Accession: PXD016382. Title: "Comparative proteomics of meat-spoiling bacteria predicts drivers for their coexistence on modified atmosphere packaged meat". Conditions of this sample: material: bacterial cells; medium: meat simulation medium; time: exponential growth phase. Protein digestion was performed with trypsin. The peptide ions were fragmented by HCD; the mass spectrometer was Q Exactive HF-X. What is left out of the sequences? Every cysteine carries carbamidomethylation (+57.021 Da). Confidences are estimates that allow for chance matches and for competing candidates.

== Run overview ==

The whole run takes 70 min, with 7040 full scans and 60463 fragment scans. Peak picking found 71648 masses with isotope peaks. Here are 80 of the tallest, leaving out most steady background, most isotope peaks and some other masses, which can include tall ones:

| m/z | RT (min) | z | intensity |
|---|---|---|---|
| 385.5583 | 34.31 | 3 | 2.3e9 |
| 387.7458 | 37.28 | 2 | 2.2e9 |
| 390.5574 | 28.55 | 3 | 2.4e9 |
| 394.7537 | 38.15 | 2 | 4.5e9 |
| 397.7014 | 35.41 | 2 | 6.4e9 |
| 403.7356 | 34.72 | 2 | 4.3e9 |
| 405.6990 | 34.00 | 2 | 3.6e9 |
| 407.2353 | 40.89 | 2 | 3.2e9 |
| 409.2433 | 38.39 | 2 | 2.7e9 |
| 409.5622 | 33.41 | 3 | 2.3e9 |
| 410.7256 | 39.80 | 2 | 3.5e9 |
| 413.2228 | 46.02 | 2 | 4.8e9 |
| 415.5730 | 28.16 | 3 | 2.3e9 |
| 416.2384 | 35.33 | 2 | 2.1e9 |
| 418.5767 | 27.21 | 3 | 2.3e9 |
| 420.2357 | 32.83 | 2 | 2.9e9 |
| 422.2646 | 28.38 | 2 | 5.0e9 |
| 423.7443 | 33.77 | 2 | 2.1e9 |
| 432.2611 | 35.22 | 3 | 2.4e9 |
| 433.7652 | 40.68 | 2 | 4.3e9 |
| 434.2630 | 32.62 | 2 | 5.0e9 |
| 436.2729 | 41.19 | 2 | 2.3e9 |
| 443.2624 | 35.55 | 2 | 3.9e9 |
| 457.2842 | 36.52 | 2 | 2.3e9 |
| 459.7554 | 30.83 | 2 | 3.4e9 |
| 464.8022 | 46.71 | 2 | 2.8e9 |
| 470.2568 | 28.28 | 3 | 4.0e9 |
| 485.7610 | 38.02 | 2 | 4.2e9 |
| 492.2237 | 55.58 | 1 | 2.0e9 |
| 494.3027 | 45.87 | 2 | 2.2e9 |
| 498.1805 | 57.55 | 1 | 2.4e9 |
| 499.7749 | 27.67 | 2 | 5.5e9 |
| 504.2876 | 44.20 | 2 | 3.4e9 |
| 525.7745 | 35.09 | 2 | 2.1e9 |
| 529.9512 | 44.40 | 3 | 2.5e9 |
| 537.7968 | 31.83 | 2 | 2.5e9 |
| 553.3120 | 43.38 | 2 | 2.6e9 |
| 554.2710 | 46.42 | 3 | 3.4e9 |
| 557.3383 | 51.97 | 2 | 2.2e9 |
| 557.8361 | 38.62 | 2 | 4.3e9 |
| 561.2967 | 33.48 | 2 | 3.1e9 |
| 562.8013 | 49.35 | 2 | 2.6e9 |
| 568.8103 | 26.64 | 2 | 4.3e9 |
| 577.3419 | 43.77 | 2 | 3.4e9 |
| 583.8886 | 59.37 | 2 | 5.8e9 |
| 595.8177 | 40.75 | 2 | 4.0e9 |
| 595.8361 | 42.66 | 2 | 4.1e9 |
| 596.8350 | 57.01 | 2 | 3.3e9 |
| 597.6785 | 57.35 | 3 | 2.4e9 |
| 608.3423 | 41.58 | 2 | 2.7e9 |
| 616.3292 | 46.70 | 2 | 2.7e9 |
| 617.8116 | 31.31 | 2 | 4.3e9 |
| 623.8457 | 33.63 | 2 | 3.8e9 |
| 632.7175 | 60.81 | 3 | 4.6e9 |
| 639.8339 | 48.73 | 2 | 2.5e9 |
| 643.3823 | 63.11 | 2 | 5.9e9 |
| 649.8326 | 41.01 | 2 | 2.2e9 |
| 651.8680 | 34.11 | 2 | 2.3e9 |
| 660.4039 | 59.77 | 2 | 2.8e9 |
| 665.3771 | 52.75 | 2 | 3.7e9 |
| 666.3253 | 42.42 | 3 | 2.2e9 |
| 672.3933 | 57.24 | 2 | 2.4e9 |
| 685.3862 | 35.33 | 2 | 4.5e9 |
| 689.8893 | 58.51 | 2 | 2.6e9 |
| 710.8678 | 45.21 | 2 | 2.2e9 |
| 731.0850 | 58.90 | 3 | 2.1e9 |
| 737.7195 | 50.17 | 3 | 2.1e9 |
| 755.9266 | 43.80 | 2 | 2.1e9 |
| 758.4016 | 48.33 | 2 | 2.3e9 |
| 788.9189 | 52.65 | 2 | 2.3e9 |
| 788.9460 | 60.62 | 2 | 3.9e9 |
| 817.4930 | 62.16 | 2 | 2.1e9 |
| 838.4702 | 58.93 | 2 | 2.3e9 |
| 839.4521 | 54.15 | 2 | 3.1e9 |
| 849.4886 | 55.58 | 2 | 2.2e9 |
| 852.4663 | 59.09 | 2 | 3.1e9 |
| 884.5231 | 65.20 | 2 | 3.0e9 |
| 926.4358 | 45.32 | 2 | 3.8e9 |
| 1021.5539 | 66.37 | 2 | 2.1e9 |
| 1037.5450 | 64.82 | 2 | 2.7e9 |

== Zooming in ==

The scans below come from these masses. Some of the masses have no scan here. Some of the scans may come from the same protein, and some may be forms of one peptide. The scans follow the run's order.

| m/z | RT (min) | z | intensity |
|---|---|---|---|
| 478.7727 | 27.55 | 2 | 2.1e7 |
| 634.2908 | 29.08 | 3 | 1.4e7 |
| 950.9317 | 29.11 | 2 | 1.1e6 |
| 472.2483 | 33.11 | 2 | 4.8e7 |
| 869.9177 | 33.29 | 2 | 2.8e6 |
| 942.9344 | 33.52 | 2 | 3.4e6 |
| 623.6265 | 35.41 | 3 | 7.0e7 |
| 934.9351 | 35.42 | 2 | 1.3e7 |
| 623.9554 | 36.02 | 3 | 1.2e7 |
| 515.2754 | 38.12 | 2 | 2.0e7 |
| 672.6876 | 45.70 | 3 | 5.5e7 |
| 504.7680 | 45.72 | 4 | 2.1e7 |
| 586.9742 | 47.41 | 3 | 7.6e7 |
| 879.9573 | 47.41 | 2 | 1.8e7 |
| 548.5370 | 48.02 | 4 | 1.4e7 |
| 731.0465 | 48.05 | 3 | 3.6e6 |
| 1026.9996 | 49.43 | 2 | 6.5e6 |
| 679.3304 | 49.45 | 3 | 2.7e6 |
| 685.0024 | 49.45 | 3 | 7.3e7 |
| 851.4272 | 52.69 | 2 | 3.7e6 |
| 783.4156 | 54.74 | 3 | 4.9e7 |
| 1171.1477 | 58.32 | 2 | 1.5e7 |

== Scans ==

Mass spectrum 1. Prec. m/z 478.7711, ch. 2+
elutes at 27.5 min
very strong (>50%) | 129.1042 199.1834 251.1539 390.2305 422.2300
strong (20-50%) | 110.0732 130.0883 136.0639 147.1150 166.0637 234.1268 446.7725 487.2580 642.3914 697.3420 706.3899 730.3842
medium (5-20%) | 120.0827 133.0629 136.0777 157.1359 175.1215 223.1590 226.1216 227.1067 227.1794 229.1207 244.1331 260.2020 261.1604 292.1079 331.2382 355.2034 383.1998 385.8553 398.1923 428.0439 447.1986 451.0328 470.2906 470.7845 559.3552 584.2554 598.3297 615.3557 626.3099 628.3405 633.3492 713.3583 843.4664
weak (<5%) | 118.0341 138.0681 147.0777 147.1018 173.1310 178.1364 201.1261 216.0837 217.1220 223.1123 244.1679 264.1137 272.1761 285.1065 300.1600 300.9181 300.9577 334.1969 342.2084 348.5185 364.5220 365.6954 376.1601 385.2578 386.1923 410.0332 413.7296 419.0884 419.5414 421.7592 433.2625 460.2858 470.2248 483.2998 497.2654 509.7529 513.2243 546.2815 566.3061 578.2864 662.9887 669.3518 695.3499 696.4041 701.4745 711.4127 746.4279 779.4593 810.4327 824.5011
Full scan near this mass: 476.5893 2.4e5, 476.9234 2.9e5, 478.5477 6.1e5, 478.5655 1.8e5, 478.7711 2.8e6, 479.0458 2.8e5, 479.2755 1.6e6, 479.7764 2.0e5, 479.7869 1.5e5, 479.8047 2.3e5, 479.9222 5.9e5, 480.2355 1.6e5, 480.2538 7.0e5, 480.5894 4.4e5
Peaks accounted for: 110.0732 (H immonium), 129.1042 (y1-H2O), 130.0883 (y1-NH3), 147.1150 (y1), 223.1590 (a2), 251.1539 (b2), 260.2020 (y2), 300.1600 (int VEA), 331.2382 (y3), 376.1601 (int M(ox)VE), 390.2305 (y7-CH4SO++), 398.1923 (b3), 422.2300 (y7++), 433.2625 (b4-CH4SO), 446.7725 (precursor-CH4SO++), 447.1986 (int M(ox)VEA), 460.2858 (y4), 497.2654 (b4), 513.2243 (int HM(ox)VE), 559.3552 (y5), 626.3099 (b5), 633.3492 (b6-CH4SO), 642.3914 (y6-CH4SO), 669.3518 (a6), 697.3420 (b6), 706.3899 (y6), 746.4279 (b7-CH4SO), 810.4327 (b7)
Candidate sequences:
1. IHM(ox)VEAIK | 99%

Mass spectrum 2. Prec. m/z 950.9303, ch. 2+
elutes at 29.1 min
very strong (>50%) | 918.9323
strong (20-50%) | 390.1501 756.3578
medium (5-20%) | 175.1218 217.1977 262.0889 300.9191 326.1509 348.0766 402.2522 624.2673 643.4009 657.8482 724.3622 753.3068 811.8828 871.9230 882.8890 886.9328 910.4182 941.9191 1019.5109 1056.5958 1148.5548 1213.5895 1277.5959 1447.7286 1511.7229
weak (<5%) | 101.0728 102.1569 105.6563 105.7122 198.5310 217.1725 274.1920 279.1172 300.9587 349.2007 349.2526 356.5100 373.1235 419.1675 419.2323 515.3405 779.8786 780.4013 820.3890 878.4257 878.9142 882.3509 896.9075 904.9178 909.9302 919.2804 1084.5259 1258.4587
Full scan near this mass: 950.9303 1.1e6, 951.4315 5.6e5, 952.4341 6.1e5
Peaks accounted for: 101.0728 (Q immonium), 175.1218 (y1), 262.0889 (b2), 274.1920 (y2), 326.1509 (b3-CH4SO), 373.1235 (b3-NH3), 390.1501 (b3), 402.2522 (y3), 515.3405 (y4), 624.2673 (b5), 643.4009 (y5), 724.3622 (y12-CH4SO++), 753.3068 (b6), 756.3578 (y12++), 811.8828 (y13-NH3++), 820.3890 (y13++), 882.3509 (b7), 918.9323 (precursor-CH4SO++), 941.9191 (precursor-H2O++), 1019.5109 (y8), 1148.5548 (y9), 1258.4587 (b10), 1277.5959 (y10), 1511.7229 (y12)
Candidate sequences:
1. M(ox)NQPHEEM(ox)NDQLQVR | 99%

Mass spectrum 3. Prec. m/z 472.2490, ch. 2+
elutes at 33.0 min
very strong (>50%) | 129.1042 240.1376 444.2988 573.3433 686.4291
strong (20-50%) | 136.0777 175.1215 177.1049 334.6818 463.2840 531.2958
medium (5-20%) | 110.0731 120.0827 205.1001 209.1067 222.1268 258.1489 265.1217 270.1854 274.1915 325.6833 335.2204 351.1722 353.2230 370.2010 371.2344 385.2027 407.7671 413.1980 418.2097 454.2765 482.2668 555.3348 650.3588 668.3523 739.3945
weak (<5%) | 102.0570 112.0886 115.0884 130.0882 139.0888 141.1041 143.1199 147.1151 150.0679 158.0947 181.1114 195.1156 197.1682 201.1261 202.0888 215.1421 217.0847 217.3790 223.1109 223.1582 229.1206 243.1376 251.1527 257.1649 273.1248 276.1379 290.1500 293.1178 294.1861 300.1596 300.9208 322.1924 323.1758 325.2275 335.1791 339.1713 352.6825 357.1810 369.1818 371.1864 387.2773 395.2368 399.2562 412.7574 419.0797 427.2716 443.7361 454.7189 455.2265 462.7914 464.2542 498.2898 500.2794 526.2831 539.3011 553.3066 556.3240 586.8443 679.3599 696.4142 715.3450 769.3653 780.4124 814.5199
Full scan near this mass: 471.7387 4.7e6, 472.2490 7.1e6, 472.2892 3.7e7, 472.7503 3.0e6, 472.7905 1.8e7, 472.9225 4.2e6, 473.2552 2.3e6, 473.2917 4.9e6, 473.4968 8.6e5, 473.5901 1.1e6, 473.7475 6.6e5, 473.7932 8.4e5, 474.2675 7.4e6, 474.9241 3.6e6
Peaks accounted for: 110.0731 (H immonium), 112.0886 (R-NH3 immonium), 120.0827 (F immonium), 158.0947 (y1-NH3), 175.1215 (y1), 177.1049 (a2), 205.1001 (b2), 273.1248 (y2-NH3), 276.1379 (b3), 290.1500 (y2), 322.1924 (int AHI), 334.6818 (y5++), 357.1810 (int IQD), 370.2010 (y6++), 385.2027 (a4), 413.1980 (b4), 418.2097 (y3), 443.7361 (y7++), 498.2898 (a5), 526.2831 (b5), 531.2958 (y4), 668.3523 (y5), 739.3945 (y6)
Candidate sequences:
1. GFAHIQDR | 80%
2. GFAHLQDR | 15%
Mass alone cannot separate the I and L versions.

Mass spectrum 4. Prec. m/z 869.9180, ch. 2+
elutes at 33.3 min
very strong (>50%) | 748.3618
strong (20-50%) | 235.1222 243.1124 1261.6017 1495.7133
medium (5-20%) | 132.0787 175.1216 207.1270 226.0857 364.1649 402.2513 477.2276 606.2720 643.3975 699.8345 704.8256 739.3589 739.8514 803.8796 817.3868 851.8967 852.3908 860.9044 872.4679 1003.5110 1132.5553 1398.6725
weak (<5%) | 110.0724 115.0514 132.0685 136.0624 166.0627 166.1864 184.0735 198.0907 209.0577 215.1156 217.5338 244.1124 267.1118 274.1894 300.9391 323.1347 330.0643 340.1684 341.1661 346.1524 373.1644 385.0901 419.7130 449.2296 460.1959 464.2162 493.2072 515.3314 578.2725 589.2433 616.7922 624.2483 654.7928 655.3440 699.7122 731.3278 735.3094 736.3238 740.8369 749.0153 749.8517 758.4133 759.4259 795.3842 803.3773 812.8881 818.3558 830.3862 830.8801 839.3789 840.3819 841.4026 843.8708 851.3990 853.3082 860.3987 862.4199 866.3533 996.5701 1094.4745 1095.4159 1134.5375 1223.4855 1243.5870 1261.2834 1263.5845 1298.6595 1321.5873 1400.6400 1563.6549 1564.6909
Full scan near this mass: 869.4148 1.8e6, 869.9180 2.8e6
Peaks accounted for: 110.0724 (H immonium), 175.1216 (y1), 207.1270 (int PH-CO), 215.1156 (a2), 226.0857 (b2-NH3), 235.1222 (int PH), 243.1124 (b2), 267.1118 (int HE), 274.1894 (y2), 323.1347 (b3-NH3), 340.1684 (b3), 346.1524 (int PHE-H2O), 364.1649 (int PHE), 402.2513 (y3), 449.2296 (a4), 460.1959 (b4-NH3), 477.2276 (b4), 493.2072 (int PHEE), 515.3314 (y4), 578.2725 (a5), 589.2433 (b5-NH3), 606.2720 (b5), 624.2483 (int PHEEM), 643.3975 (y5), 699.8345 (y11++), 735.3094 (b6), 739.3589 (y12-H2O++), 739.8514 (y12-NH3++), 748.3618 (y12++), 758.4133 (y6), 803.3773 (y13-H2O++), 803.8796 (y13-NH3++), 860.3987 (precursor-H2O++), 860.9044 (precursor-NH3++), 866.3533 (b7), 872.4679 (y7), 1003.5110 (y8), 1095.4159 (b9), 1132.5553 (y9), 1223.4855 (b10), 1243.5870 (y10-H2O), 1261.6017 (y10), 1398.6725 (y11), 1495.7133 (y12)
Candidate sequences:
1. NQPHEEMNDQLQVR selected as M+1 | 99%

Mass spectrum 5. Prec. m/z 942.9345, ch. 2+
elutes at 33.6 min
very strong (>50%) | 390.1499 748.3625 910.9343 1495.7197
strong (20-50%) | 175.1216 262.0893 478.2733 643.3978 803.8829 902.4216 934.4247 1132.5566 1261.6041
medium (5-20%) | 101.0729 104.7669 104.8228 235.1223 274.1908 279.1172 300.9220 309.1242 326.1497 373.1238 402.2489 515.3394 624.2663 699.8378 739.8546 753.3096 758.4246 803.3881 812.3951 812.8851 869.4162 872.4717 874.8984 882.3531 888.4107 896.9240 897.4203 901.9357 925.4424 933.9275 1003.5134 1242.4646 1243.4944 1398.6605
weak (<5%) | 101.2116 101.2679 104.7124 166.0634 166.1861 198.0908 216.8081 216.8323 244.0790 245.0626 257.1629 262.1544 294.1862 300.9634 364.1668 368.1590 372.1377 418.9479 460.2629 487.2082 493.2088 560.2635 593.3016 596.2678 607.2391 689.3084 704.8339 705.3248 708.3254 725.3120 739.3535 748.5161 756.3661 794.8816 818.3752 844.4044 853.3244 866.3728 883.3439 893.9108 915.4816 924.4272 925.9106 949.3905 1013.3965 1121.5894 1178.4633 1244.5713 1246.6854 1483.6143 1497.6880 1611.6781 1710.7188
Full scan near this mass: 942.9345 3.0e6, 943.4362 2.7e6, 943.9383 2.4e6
Compared with scan 2, this peptide measures about 15.99 Da lighter. The peaks in common include that scan's b5, b6, b7, y1, y2, y3, y4 and y5. Moved by the same mass: that scan's b10 to 1242.4646, y8 to 1003.5134, y9 to 1132.5566, y10 to 1261.6041, y12 to 1495.7197.
Peaks accounted for: 101.0729 (Q immonium), 175.1216 (y1), 198.0908 (b2-CH4SO), 235.1223 (int PH), 244.0790 (b2-H2O), 245.0626 (b2-NH3), 257.1629 (y2-NH3), 262.0893 (b2), 274.1908 (y2), 326.1497 (b3-CH4SO), 364.1668 (int PHE), 372.1377 (b3-H2O), 373.1238 (b3-NH3), 390.1499 (b3), 402.2489 (y3), 487.2082 (b4), 493.2088 (int PHEE), 515.3394 (y4), 560.2635 (b5-CH4SO), 596.2678 (a5), 607.2391 (b5-NH3), 624.2663 (b5), 643.3978 (y5), 689.3084 (b6-CH4SO), 699.8378 (y11++), 725.3120 (a6), 739.3535 (y12-H2O++), 739.8546 (y12-NH3++), 748.3625 (y12++), 753.3096 (b6), 758.4246 (y6), 803.3881 (y13-H2O++), 803.8829 (y13-NH3++), 812.3951 (y13++), 869.4162 (y14++), 872.4717 (y7), 882.3531 (b7), 910.9343 (precursor-CH4SO++), 933.9275 (precursor-H2O++), 934.4247 (precursor-NH3++), 949.3905 (b8-CH4SO), 1003.5134 (y8), 1013.3965 (b8), 1132.5566 (y9), 1178.4633 (b10-CH4SO), 1242.4646 (b10), 1244.5713 (y10-NH3), 1261.6041 (y10), 1398.6605 (y11), 1483.6143 (b12), 1495.7197 (y12), 1611.6781 (b13)
Candidate sequences:
1. M(ox)NQPHEEMNDQLQVR | 99%

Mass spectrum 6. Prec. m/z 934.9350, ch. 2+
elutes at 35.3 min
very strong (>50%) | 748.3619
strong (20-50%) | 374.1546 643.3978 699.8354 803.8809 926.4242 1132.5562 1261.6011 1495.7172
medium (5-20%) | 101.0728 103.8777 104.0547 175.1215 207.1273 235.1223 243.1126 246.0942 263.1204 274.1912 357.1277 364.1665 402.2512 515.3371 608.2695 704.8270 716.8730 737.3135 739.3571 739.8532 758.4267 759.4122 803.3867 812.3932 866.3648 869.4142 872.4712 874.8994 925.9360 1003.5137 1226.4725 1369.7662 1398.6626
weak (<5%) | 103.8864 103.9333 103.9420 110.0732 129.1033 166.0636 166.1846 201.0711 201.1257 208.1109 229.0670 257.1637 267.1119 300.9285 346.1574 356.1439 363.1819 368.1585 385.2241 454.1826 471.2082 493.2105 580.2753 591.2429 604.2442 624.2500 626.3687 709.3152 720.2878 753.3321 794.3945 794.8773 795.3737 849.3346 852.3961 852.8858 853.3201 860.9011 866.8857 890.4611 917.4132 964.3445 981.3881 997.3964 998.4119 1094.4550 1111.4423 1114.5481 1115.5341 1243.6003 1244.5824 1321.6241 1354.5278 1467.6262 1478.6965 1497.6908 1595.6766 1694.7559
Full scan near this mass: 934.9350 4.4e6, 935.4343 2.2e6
Against scan 5, the neutral mass is about 16.00 Da lighter. Recurring here: scan 5's y9, y10, y11, y11++, y12, y12++, y13++ and y14++. Shifted by that mass: scan 5's b2 to 246.0942, b3 to 374.1546, b4 to 471.2082, b5 to 608.2695, b6 to 737.3135.
Peaks accounted for: 101.0728 (Q immonium), 104.0547 (M immonium), 110.0732 (H immonium), 175.1215 (y1), 207.1273 (int PH-CO), 229.0670 (b2-NH3), 235.1223 (int PH), 243.1126 (int NQ), 246.0942 (b2), 257.1637 (y2-NH3), 267.1119 (int HE), 274.1912 (y2), 346.1574 (a3), 356.1439 (b3-H2O), 357.1277 (b3-NH3), 363.1819 (int QPH), 364.1665 (int PHE), 374.1546 (b3), 385.2241 (y3-NH3), 402.2512 (y3), 454.1826 (b4-NH3), 471.2082 (b4), 493.2105 (int PHEE), 515.3371 (y4), 580.2753 (a5), 591.2429 (b5-NH3), 608.2695 (b5), 624.2500 (int PHEEM), 626.3687 (y5-NH3), 643.3978 (y5), 699.8354 (y11++), 709.3152 (a6), 720.2878 (b6-NH3), 737.3135 (b6), 739.3571 (y12-H2O++), 739.8532 (y12-NH3++), 748.3619 (y12++), 758.4267 (y6), 803.3867 (y13-H2O++), 803.8809 (y13-NH3++), 812.3932 (y13++), 849.3346 (b7-NH3), 860.9011 (y14-NH3++), 866.3648 (b7), 869.4142 (y14++), 872.4712 (y7), 925.9360 (precursor-H2O++), 926.4242 (precursor-NH3++), 997.3964 (b8), 1003.5137 (y8), 1111.4423 (b9), 1114.5481 (y9-H2O), 1115.5341 (y9-NH3), 1132.5562 (y9), 1226.4725 (b10), 1243.6003 (y10-H2O), 1244.5824 (y10-NH3), 1261.6011 (y10), 1354.5278 (b11), 1398.6626 (y11), 1467.6262 (b12), 1478.6965 (y12-NH3), 1495.7172 (y12), 1595.6766 (b13), 1694.7559 (b14)
Candidate sequences:
1. MNQPHEEMNDQLQVR | 99%

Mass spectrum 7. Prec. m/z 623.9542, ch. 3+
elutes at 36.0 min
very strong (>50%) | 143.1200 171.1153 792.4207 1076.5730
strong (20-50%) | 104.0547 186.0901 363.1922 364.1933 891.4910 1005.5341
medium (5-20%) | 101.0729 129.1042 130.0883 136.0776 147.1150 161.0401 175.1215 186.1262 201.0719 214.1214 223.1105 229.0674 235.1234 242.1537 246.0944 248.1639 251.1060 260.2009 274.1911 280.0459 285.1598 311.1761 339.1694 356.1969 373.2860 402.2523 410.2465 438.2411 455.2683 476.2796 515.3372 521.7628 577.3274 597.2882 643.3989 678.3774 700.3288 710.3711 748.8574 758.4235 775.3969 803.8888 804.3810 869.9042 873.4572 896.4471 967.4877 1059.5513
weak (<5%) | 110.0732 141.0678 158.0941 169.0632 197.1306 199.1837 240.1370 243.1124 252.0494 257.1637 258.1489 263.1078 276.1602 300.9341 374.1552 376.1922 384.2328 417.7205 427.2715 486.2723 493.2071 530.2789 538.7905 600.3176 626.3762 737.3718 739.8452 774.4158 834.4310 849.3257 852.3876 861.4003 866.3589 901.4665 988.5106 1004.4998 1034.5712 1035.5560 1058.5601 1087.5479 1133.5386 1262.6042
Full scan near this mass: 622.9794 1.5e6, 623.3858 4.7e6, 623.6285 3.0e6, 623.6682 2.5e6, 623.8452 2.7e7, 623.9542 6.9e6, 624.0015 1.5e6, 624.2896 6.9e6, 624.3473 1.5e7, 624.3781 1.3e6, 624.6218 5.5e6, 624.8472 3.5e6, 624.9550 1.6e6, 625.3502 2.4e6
Against scan 6, this peptide measures about 0.99 Da heavier. Recurring here: scan 6's b3, b7, y1, y2, y3, y4, y5 and y6. Shifted by that mass, divided by the ion's charge: that scan's y7 to 873.4572, y8 to 1004.4998, y9 to 1133.5386, y11++ to 700.3288, y12++ to 748.8574.
Peaks accounted for: 101.0729 (Q immonium), 104.0547 (M immonium), 110.0732 (H immonium), 158.0941 (y1-NH3), 175.1215 (y1), 229.0674 (b2-NH3), 246.0944 (b2), 257.1637 (y2-NH3), 274.1911 (y2), 374.1552 (b3), 402.2523 (y3), 515.3372 (y4), 626.3762 (y5-NH3), 643.3989 (y5), 700.3288 (y11++), 739.8452 (y12-H2O++), 748.8574 (y12++), 758.4235 (y6), 849.3257 (b7-NH3), 861.4003 (y14-NH3++), 866.3589 (b7), 869.9042 (y14++), 873.4572 (y7), 1004.4998 (y8), 1133.5386 (y9)
Candidate sequences:
1. MNQPHEEMN(deam)DQLQVR | 99%

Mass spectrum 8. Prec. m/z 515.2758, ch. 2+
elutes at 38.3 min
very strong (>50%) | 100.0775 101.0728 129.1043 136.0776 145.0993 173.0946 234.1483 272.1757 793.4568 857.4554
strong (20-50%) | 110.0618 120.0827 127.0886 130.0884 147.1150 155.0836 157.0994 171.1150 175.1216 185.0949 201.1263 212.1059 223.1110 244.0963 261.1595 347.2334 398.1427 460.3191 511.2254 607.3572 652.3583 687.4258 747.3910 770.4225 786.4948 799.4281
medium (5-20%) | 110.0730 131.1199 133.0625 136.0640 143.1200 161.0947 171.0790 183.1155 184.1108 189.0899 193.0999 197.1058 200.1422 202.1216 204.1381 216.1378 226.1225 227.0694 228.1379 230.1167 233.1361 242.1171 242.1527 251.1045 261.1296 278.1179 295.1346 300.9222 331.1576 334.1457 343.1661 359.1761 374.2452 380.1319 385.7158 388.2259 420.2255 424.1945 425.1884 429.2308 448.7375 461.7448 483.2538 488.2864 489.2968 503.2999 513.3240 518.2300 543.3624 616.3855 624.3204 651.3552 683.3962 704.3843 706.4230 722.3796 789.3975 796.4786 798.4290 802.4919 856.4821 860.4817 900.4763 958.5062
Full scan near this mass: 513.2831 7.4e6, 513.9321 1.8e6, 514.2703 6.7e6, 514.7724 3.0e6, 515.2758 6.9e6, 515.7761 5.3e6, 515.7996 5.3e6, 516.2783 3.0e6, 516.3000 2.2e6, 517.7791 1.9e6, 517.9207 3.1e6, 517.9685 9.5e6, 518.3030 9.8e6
Peaks accounted for: 129.1043 (y1-H2O), 130.0884 (y1-NH3), 136.0776 (Y immonium), 145.0993 (a2), 147.1150 (y1), 155.0836 (b2-H2O), 173.0946 (b2), 216.1378 (y2-H2O), 234.1483 (y2), 242.1171 (b3-H2O), 347.2334 (y3), 380.1319 (int SYM(ox)-H2O), 385.7158 (y6++), 398.1427 (int SYM(ox)), 420.2255 (y7-H2O++), 424.1945 (int YM(ox)I), 429.2308 (y7++), 460.3191 (y4), 607.3572 (y5), 706.4230 (y6-CH4SO), 770.4225 (y6), 793.4568 (y7-CH4SO), 857.4554 (y7), 958.5062 (y8)
Candidate sequences:
1. ATSYM(ox)ILSK | 99%

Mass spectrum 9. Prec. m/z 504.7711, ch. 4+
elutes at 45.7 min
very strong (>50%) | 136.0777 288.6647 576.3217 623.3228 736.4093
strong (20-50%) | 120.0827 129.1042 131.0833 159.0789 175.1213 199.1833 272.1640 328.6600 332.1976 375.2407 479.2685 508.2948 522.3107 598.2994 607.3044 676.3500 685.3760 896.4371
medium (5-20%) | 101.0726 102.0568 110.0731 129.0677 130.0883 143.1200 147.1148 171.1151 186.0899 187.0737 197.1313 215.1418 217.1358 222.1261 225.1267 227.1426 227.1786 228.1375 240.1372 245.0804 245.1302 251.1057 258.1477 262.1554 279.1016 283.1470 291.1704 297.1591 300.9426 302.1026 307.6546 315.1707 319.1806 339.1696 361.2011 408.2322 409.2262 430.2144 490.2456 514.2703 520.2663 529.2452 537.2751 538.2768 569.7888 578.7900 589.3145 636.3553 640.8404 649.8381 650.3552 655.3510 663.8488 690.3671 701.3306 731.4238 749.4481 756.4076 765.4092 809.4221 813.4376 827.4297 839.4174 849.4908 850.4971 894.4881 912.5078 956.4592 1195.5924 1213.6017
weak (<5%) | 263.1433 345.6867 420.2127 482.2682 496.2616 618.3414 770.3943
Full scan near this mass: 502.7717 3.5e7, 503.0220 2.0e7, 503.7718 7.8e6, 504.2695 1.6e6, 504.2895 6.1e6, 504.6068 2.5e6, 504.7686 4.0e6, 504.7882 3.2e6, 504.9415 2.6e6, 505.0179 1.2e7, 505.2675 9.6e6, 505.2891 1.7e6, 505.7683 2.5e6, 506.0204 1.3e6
Peaks accounted for: 101.0726 (Q immonium), 102.0568 (a1), 110.0731 (H immonium), 120.0827 (F immonium), 129.1042 (y1-H2O), 130.0883 (y1-NH3), 136.0777 (Y immonium), 147.1148 (y1), 240.1372 (y4++), 258.1477 (b2), 288.6647 (y5++), 302.1026 (int DEG), 315.1707 (y3-NH3), 332.1976 (y3), 345.6867 (y6++), 430.2144 (int PFGQ), 479.2685 (y4), 482.2682 (b4-NH3), 514.2703 (b8++), 529.2452 (int HLYD), 569.7888 (b9-H2O++), 576.3217 (y5), 578.7900 (b9++), 598.2994 (b10-H2O++), 607.3044 (b10++), 618.3414 (b5-H2O), 636.3553 (b5), 663.8488 (b11++), 690.3671 (y6), 731.4238 (b6-H2O), 749.4481 (b6), 894.4881 (b7-H2O), 912.5078 (b7), 1195.5924 (b10-H2O), 1213.6017 (b10)
Candidate sequences:
1. EKLQHLYDEGINPFGQK | 90%
Probably co-isolated: SAIIDVYAR, charge 2, m/z 504.29; its peaks: 159.0789 (b2), 175.1213 (y1), 272.1640 (b3), 409.2262 (y3), 508.2948 (y4), 623.3228 (y5), 736.4093 (y6), 849.4908 (y7)

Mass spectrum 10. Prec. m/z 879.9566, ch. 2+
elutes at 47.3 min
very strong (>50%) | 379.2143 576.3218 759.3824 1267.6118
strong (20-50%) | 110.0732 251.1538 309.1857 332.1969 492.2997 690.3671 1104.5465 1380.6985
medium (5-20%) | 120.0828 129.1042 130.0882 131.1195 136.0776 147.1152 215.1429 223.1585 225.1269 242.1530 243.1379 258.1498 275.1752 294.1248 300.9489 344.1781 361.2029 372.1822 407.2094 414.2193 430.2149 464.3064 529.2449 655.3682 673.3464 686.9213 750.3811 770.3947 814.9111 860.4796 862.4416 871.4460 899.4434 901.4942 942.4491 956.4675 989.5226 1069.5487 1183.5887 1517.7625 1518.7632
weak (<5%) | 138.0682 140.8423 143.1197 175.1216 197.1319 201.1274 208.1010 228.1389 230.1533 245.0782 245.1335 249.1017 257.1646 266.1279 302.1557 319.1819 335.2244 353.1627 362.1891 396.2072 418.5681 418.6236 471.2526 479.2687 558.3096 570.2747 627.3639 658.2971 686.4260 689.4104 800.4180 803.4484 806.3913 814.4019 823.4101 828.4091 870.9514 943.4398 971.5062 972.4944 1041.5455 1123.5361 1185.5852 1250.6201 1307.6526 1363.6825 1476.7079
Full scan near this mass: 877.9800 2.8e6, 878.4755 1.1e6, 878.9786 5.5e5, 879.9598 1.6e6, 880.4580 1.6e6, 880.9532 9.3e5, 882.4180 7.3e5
Compared with scan 9, this peptide measures about 257.16 Da lighter. Recurring here: scan 9's y1, y3, y4, y5 and y6. Moved by the same mass: that scan's b6 to 492.2997 (b4 here).
Peaks accounted for: 110.0732 (H immonium), 120.0828 (F immonium), 129.1042 (y1-H2O), 130.0882 (y1-NH3), 136.0776 (Y immonium), 147.1152 (y1), 223.1585 (int HL-CO), 225.1269 (b2-NH3), 228.1389 (int IN), 242.1530 (b2), 245.0782 (int DE), 245.1335 (int PF), 251.1538 (int HL), 257.1646 (y2-H2O), 258.1498 (y2-NH3), 266.1279 (int QH), 275.1752 (y2), 302.1557 (int PFG), 332.1969 (y3), 361.2029 (b3-H2O), 362.1891 (b3-NH3), 379.2143 (b3), 414.2193 (int HLY), 430.2149 (int PFGQ), 464.3064 (a4), 479.2687 (y4), 492.2997 (b4), 529.2449 (int HLYD), 576.3218 (y5), 655.3682 (b5), 673.3464 (y6-NH3), 690.3671 (y6), 750.3811 (y13-H2O++), 759.3824 (y13++), 770.3947 (b6), 803.4484 (y7), 814.4019 (y14-H2O++), 823.4101 (y14++), 860.4796 (y8), 870.9514 (precursor-H2O++), 871.4460 (precursor-NH3++), 899.4434 (b7), 956.4675 (b8), 971.5062 (y9-H2O), 972.4944 (y9-NH3), 989.5226 (y9), 1041.5455 (a9), 1069.5487 (b9), 1104.5465 (y10), 1183.5887 (b10), 1267.6118 (y11), 1363.6825 (y12-NH3), 1380.6985 (y12), 1517.7625 (y13), 1518.7632 (y13 isotope)
Candidate sequences:
1. LQHLYDEGINPFGQK | 99%

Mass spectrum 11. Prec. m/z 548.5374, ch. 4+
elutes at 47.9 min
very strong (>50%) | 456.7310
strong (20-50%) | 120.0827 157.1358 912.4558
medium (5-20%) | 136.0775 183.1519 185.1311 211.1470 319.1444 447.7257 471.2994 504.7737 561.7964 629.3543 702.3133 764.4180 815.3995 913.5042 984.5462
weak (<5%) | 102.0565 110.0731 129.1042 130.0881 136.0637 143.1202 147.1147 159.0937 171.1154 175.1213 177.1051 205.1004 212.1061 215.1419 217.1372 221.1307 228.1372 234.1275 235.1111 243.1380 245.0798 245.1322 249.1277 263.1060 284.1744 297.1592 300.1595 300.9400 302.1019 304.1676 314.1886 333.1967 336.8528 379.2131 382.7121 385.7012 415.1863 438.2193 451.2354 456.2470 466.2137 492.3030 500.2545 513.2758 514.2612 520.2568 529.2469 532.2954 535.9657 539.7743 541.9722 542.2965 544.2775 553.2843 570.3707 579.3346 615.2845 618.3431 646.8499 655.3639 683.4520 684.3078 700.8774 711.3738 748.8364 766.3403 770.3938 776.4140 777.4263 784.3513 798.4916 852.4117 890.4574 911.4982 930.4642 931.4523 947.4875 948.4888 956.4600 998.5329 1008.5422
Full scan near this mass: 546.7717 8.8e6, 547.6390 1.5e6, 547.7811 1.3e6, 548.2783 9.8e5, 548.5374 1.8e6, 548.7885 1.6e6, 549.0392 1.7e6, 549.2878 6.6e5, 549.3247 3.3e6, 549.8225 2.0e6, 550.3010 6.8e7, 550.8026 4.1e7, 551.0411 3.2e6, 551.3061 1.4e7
Against scan 10, the neutral mass is about 432.22 Da heavier. Shared peaks include that scan's b3, b4, b5, b6 and b8. Moved by the same mass: that scan's y1 to 579.3346 (y4 here), y3 to 764.4180 (y6 here), y5 to 1008.5422 (y8 here).
Peaks accounted for: 102.0565 (E immonium), 110.0731 (H immonium), 120.0827 (F immonium), 136.0775 (Y immonium), 175.1213 (y1), 302.1019 (int DEG), 304.1676 (y2), 314.1886 (int GQK), 336.8528 (y8+++), 379.2131 (b3), 382.7121 (y6++), 385.7012 (b6++), 451.2354 (y3), 456.2470 (y7++), 492.3030 (b4), 504.7737 (y8++), 529.2469 (int HLYD), 544.2775 (precursor-NH3++++), 553.2843 (y9-NH3++), 561.7964 (y9++), 579.3346 (y4), 618.3431 (y10++), 646.8499 (y11++), 655.3639 (b5), 711.3738 (y12++), 764.4180 (y6), 770.3938 (b6), 956.4600 (b8), 1008.5422 (y8)
Candidate sequences:
1. LQHLYDEGINPFGQKFER | 99%
Probably co-isolated: IADDLVPNIK, charge 2, m/z 549.32; its peaks: 147.1147 (y1), 185.1311 (b2), 300.1595 (b3), 415.1863 (b4), 471.2994 (y4), 570.3707 (y5), 683.4520 (y6), 984.5462 (y9)

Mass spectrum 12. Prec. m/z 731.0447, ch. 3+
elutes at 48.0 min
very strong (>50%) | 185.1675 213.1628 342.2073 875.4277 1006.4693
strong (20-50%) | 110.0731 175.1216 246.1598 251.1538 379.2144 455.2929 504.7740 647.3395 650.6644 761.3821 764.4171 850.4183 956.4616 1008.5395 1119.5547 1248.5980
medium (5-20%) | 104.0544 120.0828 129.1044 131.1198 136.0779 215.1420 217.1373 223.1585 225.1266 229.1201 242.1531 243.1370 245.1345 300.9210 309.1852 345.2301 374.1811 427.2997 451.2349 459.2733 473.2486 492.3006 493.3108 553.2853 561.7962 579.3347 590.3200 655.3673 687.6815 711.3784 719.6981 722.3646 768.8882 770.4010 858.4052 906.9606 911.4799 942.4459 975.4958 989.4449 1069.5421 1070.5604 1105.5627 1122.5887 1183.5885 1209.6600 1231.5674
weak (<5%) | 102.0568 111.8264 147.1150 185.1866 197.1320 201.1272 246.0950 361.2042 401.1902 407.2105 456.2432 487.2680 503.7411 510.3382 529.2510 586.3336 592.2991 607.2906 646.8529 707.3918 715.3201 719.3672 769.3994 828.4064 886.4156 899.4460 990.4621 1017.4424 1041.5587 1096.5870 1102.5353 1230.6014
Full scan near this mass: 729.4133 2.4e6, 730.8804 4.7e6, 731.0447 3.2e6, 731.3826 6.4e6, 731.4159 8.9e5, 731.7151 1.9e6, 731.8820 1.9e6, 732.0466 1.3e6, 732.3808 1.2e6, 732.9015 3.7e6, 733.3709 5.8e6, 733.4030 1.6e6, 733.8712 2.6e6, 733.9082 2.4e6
Same neutral mass as scan 11, in a different charge state and at about the same time. Shared peaks include that scan's y4, y6, y7++, y8, y8++, y9++, y11++ and y12++.
Peaks accounted for: 102.0568 (E immonium), 110.0731 (H immonium), 120.0828 (F immonium), 136.0779 (Y immonium), 175.1216 (y1), 225.1266 (b2-NH3), 242.1531 (b2), 361.2042 (b3-H2O), 379.2144 (b3), 451.2349 (y3), 456.2432 (y7++), 492.3006 (b4), 504.7740 (y8++), 529.2510 (int HLYD), 553.2853 (y9-NH3++), 561.7962 (y9++), 579.3347 (y4), 592.2991 (b10++), 646.8529 (y11++), 650.6644 (y16+++), 655.3673 (b5), 707.3918 (y5), 711.3784 (y12++), 764.4171 (y6), 768.8882 (y13++), 770.4010 (b6), 850.4183 (y14++), 899.4460 (b7), 906.9606 (y15++), 911.4799 (y7), 956.4616 (b8), 975.4958 (y16++), 1008.5395 (y8), 1069.5421 (b9), 1105.5627 (y9-NH3), 1122.5887 (y9), 1183.5885 (b10)
Candidate sequences:
1. LQHLYDEGINPFGQKFER | 99%
Probably co-isolated: LVELMNNGMNVAR, charge 2, m/z 730.88; its peaks: 213.1628 (b2), 246.1598 (y2), 342.2073 (b3), 345.2301 (y3), 455.2929 (b4), 459.2733 (y4), 586.3336 (b5), 590.3200 (y5), 647.3395 (y6), 761.3821 (y7), 875.4277 (y8), 1006.4693 (y9), 1119.5547 (y10), 1248.5980 (y11)

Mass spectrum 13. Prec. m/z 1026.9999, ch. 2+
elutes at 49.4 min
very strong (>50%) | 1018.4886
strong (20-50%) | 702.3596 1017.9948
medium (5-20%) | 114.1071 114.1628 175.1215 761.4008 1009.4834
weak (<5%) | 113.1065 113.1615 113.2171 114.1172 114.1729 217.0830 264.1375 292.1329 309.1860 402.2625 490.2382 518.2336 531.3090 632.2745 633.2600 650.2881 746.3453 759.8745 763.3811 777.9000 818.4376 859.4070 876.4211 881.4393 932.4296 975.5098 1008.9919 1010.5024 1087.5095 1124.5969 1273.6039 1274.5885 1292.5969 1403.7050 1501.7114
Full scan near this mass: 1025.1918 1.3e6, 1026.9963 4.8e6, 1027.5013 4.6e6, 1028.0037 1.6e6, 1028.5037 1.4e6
Peaks accounted for: 175.1215 (y1), 217.0830 (int DT), 264.1375 (a2), 292.1329 (b2), 402.2625 (y3), 518.2336 (b5-NH3), 531.3090 (y4), 632.2745 (b6-H2O), 633.2600 (b6-NH3), 650.2881 (b6), 702.3596 (y11++), 746.3453 (b7-NH3), 759.8745 (y12++), 761.4008 (y6), 859.4070 (y7-NH3), 881.4393 (y15++), 932.4296 (b8-NH3), 1017.9948 (precursor-H2O++), 1018.4886 (precursor-NH3++), 1087.5095 (y9-NH3), 1273.6039 (y10-NH3), 1274.5885 (b11-H2O), 1292.5969 (b11), 1403.7050 (y11), 1501.7114 (y12-NH3)
Candidate sequences:
1. QYSGVDLWEVDTEEARR | 99%

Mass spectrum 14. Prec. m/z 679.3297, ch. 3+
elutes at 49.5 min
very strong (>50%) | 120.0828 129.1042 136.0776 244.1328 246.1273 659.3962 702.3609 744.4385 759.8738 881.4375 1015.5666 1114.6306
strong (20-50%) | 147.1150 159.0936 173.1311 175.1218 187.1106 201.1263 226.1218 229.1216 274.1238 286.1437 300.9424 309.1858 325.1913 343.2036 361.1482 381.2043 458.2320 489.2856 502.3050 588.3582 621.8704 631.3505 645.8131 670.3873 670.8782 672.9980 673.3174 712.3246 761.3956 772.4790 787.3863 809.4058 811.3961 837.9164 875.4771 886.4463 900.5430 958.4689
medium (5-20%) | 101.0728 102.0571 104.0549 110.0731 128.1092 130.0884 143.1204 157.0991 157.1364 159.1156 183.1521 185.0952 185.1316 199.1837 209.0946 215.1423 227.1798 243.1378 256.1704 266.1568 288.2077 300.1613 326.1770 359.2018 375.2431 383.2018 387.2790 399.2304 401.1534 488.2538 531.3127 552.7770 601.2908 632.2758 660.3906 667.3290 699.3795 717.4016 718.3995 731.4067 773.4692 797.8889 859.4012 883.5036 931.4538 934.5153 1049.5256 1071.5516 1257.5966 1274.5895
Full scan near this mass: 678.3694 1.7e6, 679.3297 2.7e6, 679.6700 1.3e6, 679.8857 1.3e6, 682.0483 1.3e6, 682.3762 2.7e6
Against scan 13, the neutral mass is about 17.02 Da lighter. The peaks in common include that scan's y1, y4, y6, y11++, y12++ and y15++.
Peaks accounted for: 101.0728 (Q immonium), 102.0571 (E immonium), 136.0776 (Y immonium), 159.0936 (W immonium), 175.1218 (y1), 226.1218 (int SGV-H2O), 244.1328 (int SGV), 266.1568 (y4++), 381.2043 (y6++), 401.1534 (b4-H2O), 488.2538 (y8++), 531.3127 (y4), 552.7770 (y9++), 645.8131 (y10++), 673.3174 (precursor-H2O+++), 702.3609 (y11++), 759.8738 (y12++), 761.3956 (y6), 809.4058 (y13++), 837.9164 (y14++), 859.4012 (y7-NH3), 881.4375 (y15++), 958.4689 (y8-NH3)
Candidate sequences:
1. (pyro)-QYSGVDLWEVDTEEARR | 99%

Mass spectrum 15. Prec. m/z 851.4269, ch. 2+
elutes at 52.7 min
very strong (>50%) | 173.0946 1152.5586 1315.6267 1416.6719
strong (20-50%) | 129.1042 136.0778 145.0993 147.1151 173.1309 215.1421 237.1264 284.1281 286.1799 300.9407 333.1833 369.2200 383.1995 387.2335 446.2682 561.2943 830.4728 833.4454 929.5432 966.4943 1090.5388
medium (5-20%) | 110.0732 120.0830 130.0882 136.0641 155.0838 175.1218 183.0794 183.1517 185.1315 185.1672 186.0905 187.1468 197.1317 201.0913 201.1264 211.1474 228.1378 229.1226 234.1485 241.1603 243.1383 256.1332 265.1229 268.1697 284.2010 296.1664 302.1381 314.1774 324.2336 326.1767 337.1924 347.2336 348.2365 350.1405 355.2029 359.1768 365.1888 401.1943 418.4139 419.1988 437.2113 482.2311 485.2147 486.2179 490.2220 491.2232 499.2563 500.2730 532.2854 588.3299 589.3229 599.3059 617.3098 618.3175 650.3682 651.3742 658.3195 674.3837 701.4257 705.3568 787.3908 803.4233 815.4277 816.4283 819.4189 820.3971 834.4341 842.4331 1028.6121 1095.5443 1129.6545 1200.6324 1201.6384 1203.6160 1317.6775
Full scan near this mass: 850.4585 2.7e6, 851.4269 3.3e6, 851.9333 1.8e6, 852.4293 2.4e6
Peaks accounted for: 129.1042 (y1-H2O), 130.0882 (y1-NH3), 136.0778 (Y immonium), 145.0993 (a2), 147.1151 (y1), 155.0838 (b2-H2O), 173.0946 (b2), 268.1697 (b3-H2O), 286.1799 (b3), 333.1833 (y3), 350.1405 (int YGE), 369.2200 (b4-H2O), 387.2335 (b4), 446.2682 (y4), 532.2854 (b5-H2O), 561.2943 (y5), 658.3195 (y11++), 674.3837 (y6), 803.4233 (y7), 966.4943 (y8), 1095.5443 (y9), 1152.5586 (y10), 1315.6267 (y11), 1416.6719 (y12)
Candidate sequences:
1. TAITYGEYELDLGEK | 99%

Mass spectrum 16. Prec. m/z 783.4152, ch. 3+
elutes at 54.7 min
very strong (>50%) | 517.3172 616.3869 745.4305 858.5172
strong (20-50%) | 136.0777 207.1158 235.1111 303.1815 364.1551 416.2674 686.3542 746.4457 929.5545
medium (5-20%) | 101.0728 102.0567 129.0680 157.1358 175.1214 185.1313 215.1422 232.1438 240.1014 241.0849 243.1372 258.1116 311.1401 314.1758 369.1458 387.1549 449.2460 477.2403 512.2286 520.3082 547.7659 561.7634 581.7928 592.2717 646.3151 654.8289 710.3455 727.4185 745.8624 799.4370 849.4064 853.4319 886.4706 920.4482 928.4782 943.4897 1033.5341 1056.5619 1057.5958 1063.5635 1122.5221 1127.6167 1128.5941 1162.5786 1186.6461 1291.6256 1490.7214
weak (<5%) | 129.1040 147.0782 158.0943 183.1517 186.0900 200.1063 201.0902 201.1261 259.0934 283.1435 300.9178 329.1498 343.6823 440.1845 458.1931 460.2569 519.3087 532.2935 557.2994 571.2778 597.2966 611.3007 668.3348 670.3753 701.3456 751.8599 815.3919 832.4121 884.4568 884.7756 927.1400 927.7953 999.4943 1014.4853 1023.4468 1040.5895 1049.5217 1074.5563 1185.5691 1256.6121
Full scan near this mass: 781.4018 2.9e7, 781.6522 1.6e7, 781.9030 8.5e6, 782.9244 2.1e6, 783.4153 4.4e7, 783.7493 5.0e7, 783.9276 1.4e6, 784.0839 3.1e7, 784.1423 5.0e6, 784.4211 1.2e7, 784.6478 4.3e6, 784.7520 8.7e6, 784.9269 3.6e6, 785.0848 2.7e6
Peaks accounted for: 101.0728 (Q immonium), 102.0567 (E immonium), 129.0680 (int AG), 136.0777 (Y immonium), 157.1358 (int AL-CO), 158.0943 (y1-NH3), 175.1214 (y1), 185.1313 (int AL), 200.1063 (int QA), 201.0902 (int AE), 201.1261 (int VT), 207.1158 (a2), 215.1422 (int TI), 232.1438 (y2), 235.1111 (b2), 240.1014 (int EQ-H2O), 243.1372 (int EI), 258.1116 (int EQ), 303.1815 (y3), 311.1401 (int EQA-H2O), 314.1758 (int AEI), 329.1498 (int EQA), 364.1551 (b3), 369.1458 (int EEQ-H2O), 387.1549 (int EEQ), 416.2674 (y4), 449.2460 (a4), 458.1931 (int EEQA), 477.2403 (b4), 517.3172 (y5), 520.3082 (y10-H2O++), 581.7928 (b10++), 592.2717 (b5), 616.3869 (y6), 646.3151 (b11++), 701.3456 (b12-H2O++), 710.3455 (b12++), 727.4185 (y7-H2O), 745.4305 (y7), 745.8624 (b13++), 849.4064 (b7), 858.5172 (y8), 920.4482 (b8), 929.5545 (y9), 1033.5341 (b9), 1040.5895 (y10-NH3), 1162.5786 (b10), 1291.6256 (b11), 1490.7214 (b13)
Candidate sequences:
1. YAEIDKEALEEQAIEVTIAGR | 99%

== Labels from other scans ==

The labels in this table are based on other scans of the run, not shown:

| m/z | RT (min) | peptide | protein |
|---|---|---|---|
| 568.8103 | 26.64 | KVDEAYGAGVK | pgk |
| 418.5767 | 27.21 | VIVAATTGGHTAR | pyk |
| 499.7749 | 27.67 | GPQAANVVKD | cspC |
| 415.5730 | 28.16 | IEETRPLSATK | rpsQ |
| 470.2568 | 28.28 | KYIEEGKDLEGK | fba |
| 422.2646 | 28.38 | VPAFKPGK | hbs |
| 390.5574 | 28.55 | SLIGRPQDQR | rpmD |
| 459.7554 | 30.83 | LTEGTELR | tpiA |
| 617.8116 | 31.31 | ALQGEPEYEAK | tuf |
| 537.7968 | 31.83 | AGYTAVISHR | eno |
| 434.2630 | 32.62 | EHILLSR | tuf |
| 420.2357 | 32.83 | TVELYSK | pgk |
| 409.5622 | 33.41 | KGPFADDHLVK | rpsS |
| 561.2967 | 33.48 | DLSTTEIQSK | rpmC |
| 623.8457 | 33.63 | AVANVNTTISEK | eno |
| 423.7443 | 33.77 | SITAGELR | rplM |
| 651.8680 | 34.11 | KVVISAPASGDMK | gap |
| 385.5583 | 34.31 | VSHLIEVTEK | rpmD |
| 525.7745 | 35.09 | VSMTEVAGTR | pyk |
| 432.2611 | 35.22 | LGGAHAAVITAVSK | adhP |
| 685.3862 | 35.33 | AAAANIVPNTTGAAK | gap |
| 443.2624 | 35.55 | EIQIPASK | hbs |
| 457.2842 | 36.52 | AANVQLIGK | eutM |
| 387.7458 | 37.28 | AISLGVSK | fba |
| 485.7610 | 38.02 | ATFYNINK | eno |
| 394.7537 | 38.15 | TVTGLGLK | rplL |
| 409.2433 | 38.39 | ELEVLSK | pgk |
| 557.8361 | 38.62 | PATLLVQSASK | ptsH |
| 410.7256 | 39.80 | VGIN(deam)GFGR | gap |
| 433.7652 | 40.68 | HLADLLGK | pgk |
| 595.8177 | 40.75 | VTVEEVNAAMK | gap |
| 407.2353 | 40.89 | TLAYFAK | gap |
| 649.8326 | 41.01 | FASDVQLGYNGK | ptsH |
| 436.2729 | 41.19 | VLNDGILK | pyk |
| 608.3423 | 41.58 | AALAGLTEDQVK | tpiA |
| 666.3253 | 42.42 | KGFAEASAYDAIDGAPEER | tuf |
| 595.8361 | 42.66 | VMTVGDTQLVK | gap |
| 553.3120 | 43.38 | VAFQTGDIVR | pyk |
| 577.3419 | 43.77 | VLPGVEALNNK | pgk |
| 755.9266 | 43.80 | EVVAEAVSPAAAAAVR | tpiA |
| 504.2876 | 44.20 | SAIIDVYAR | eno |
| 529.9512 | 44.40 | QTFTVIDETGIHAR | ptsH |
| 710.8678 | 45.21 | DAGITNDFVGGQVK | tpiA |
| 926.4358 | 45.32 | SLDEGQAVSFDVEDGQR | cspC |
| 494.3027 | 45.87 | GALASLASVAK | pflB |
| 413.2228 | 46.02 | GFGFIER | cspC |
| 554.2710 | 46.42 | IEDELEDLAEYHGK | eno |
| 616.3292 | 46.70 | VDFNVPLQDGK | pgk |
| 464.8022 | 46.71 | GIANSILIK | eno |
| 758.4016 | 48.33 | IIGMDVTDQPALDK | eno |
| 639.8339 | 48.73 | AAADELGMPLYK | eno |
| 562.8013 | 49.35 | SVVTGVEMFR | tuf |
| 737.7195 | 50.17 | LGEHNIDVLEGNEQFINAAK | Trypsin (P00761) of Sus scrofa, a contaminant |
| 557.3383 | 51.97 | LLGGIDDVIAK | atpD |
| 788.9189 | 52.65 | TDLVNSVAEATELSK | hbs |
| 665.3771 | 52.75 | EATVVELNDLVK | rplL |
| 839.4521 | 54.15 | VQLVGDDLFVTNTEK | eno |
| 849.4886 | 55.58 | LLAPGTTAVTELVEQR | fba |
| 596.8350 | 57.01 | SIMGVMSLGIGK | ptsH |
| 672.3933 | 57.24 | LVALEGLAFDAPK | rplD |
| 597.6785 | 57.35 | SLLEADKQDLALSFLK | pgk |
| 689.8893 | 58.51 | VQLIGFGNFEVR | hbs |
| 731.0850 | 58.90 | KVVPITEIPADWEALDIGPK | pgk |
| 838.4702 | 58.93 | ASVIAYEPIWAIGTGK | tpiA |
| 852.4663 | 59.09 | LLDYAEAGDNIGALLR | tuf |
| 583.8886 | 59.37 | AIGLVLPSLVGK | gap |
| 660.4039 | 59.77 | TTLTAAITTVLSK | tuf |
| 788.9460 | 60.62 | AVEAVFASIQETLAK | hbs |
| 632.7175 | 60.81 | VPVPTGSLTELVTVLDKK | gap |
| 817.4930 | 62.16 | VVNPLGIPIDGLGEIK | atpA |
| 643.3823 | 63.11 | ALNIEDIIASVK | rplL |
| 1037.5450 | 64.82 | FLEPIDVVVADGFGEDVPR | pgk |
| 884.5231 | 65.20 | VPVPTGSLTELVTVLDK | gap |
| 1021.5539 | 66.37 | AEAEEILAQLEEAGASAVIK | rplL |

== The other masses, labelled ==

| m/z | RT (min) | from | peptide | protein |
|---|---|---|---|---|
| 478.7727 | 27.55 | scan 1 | IHM(ox)VEAIK | lysS |
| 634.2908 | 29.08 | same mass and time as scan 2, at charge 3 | M(ox)NQPHEEM(ox)NDQLQVR | lysS |
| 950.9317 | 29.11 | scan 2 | M(ox)NQPHEEM(ox)NDQLQVR | lysS |
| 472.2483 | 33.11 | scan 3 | GFAHIQDR (I or L uncertain) | lysS |
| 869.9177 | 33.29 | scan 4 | NQPHEEMNDQLQVR selected as M+1 | lysS |
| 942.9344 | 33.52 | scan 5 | M(ox)NQPHEEMNDQLQVR | lysS |
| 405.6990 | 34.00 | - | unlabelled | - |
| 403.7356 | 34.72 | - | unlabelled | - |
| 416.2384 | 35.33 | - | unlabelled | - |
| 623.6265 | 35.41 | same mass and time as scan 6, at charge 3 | MNQPHEEMNDQLQVR | lysS |
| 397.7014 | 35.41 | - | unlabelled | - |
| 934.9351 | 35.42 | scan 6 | MNQPHEEMNDQLQVR | lysS |
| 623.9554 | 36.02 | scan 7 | MNQPHEEMN(deam)DQLQVR | lysS |
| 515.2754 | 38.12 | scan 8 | ATSYM(ox)ILSK | lysS |
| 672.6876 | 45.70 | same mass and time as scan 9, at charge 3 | EKLQHLYDEGINPFGQK | lysS |
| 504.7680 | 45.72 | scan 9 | EKLQHLYDEGINPFGQK | lysS |
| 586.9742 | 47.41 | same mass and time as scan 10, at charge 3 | LQHLYDEGINPFGQK | lysS |
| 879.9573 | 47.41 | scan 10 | LQHLYDEGINPFGQK | lysS |
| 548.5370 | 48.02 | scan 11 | LQHLYDEGINPFGQKFER | lysS |
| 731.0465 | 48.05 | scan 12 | LQHLYDEGINPFGQKFER | lysS |
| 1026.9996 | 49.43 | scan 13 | QYSGVDLWEVDTEEARR | lysS |
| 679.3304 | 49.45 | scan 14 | (pyro)-QYSGVDLWEVDTEEARR | lysS |
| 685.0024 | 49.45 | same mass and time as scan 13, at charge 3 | QYSGVDLWEVDTEEARR | lysS |
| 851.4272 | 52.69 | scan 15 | TAITYGEYELDLGEK | lysS |
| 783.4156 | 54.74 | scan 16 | YAEIDKEALEEQAIEVTIAGR | lysS |
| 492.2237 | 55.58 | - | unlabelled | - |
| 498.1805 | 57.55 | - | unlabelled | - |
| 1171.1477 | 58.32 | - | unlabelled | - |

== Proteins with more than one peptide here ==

- Scans 1, 2, 3, 4, 5, 6, 7, 8, 9, 10, 11, 12, 13, 14, 15 and 16: 11 peptides of Lysine--tRNA ligase (lysS, A0A291BXU3). These scans cover residues 10-24, 26-45, 56-76, 87-94, 142-150, 311-325 and 329-353 of its 506 residues.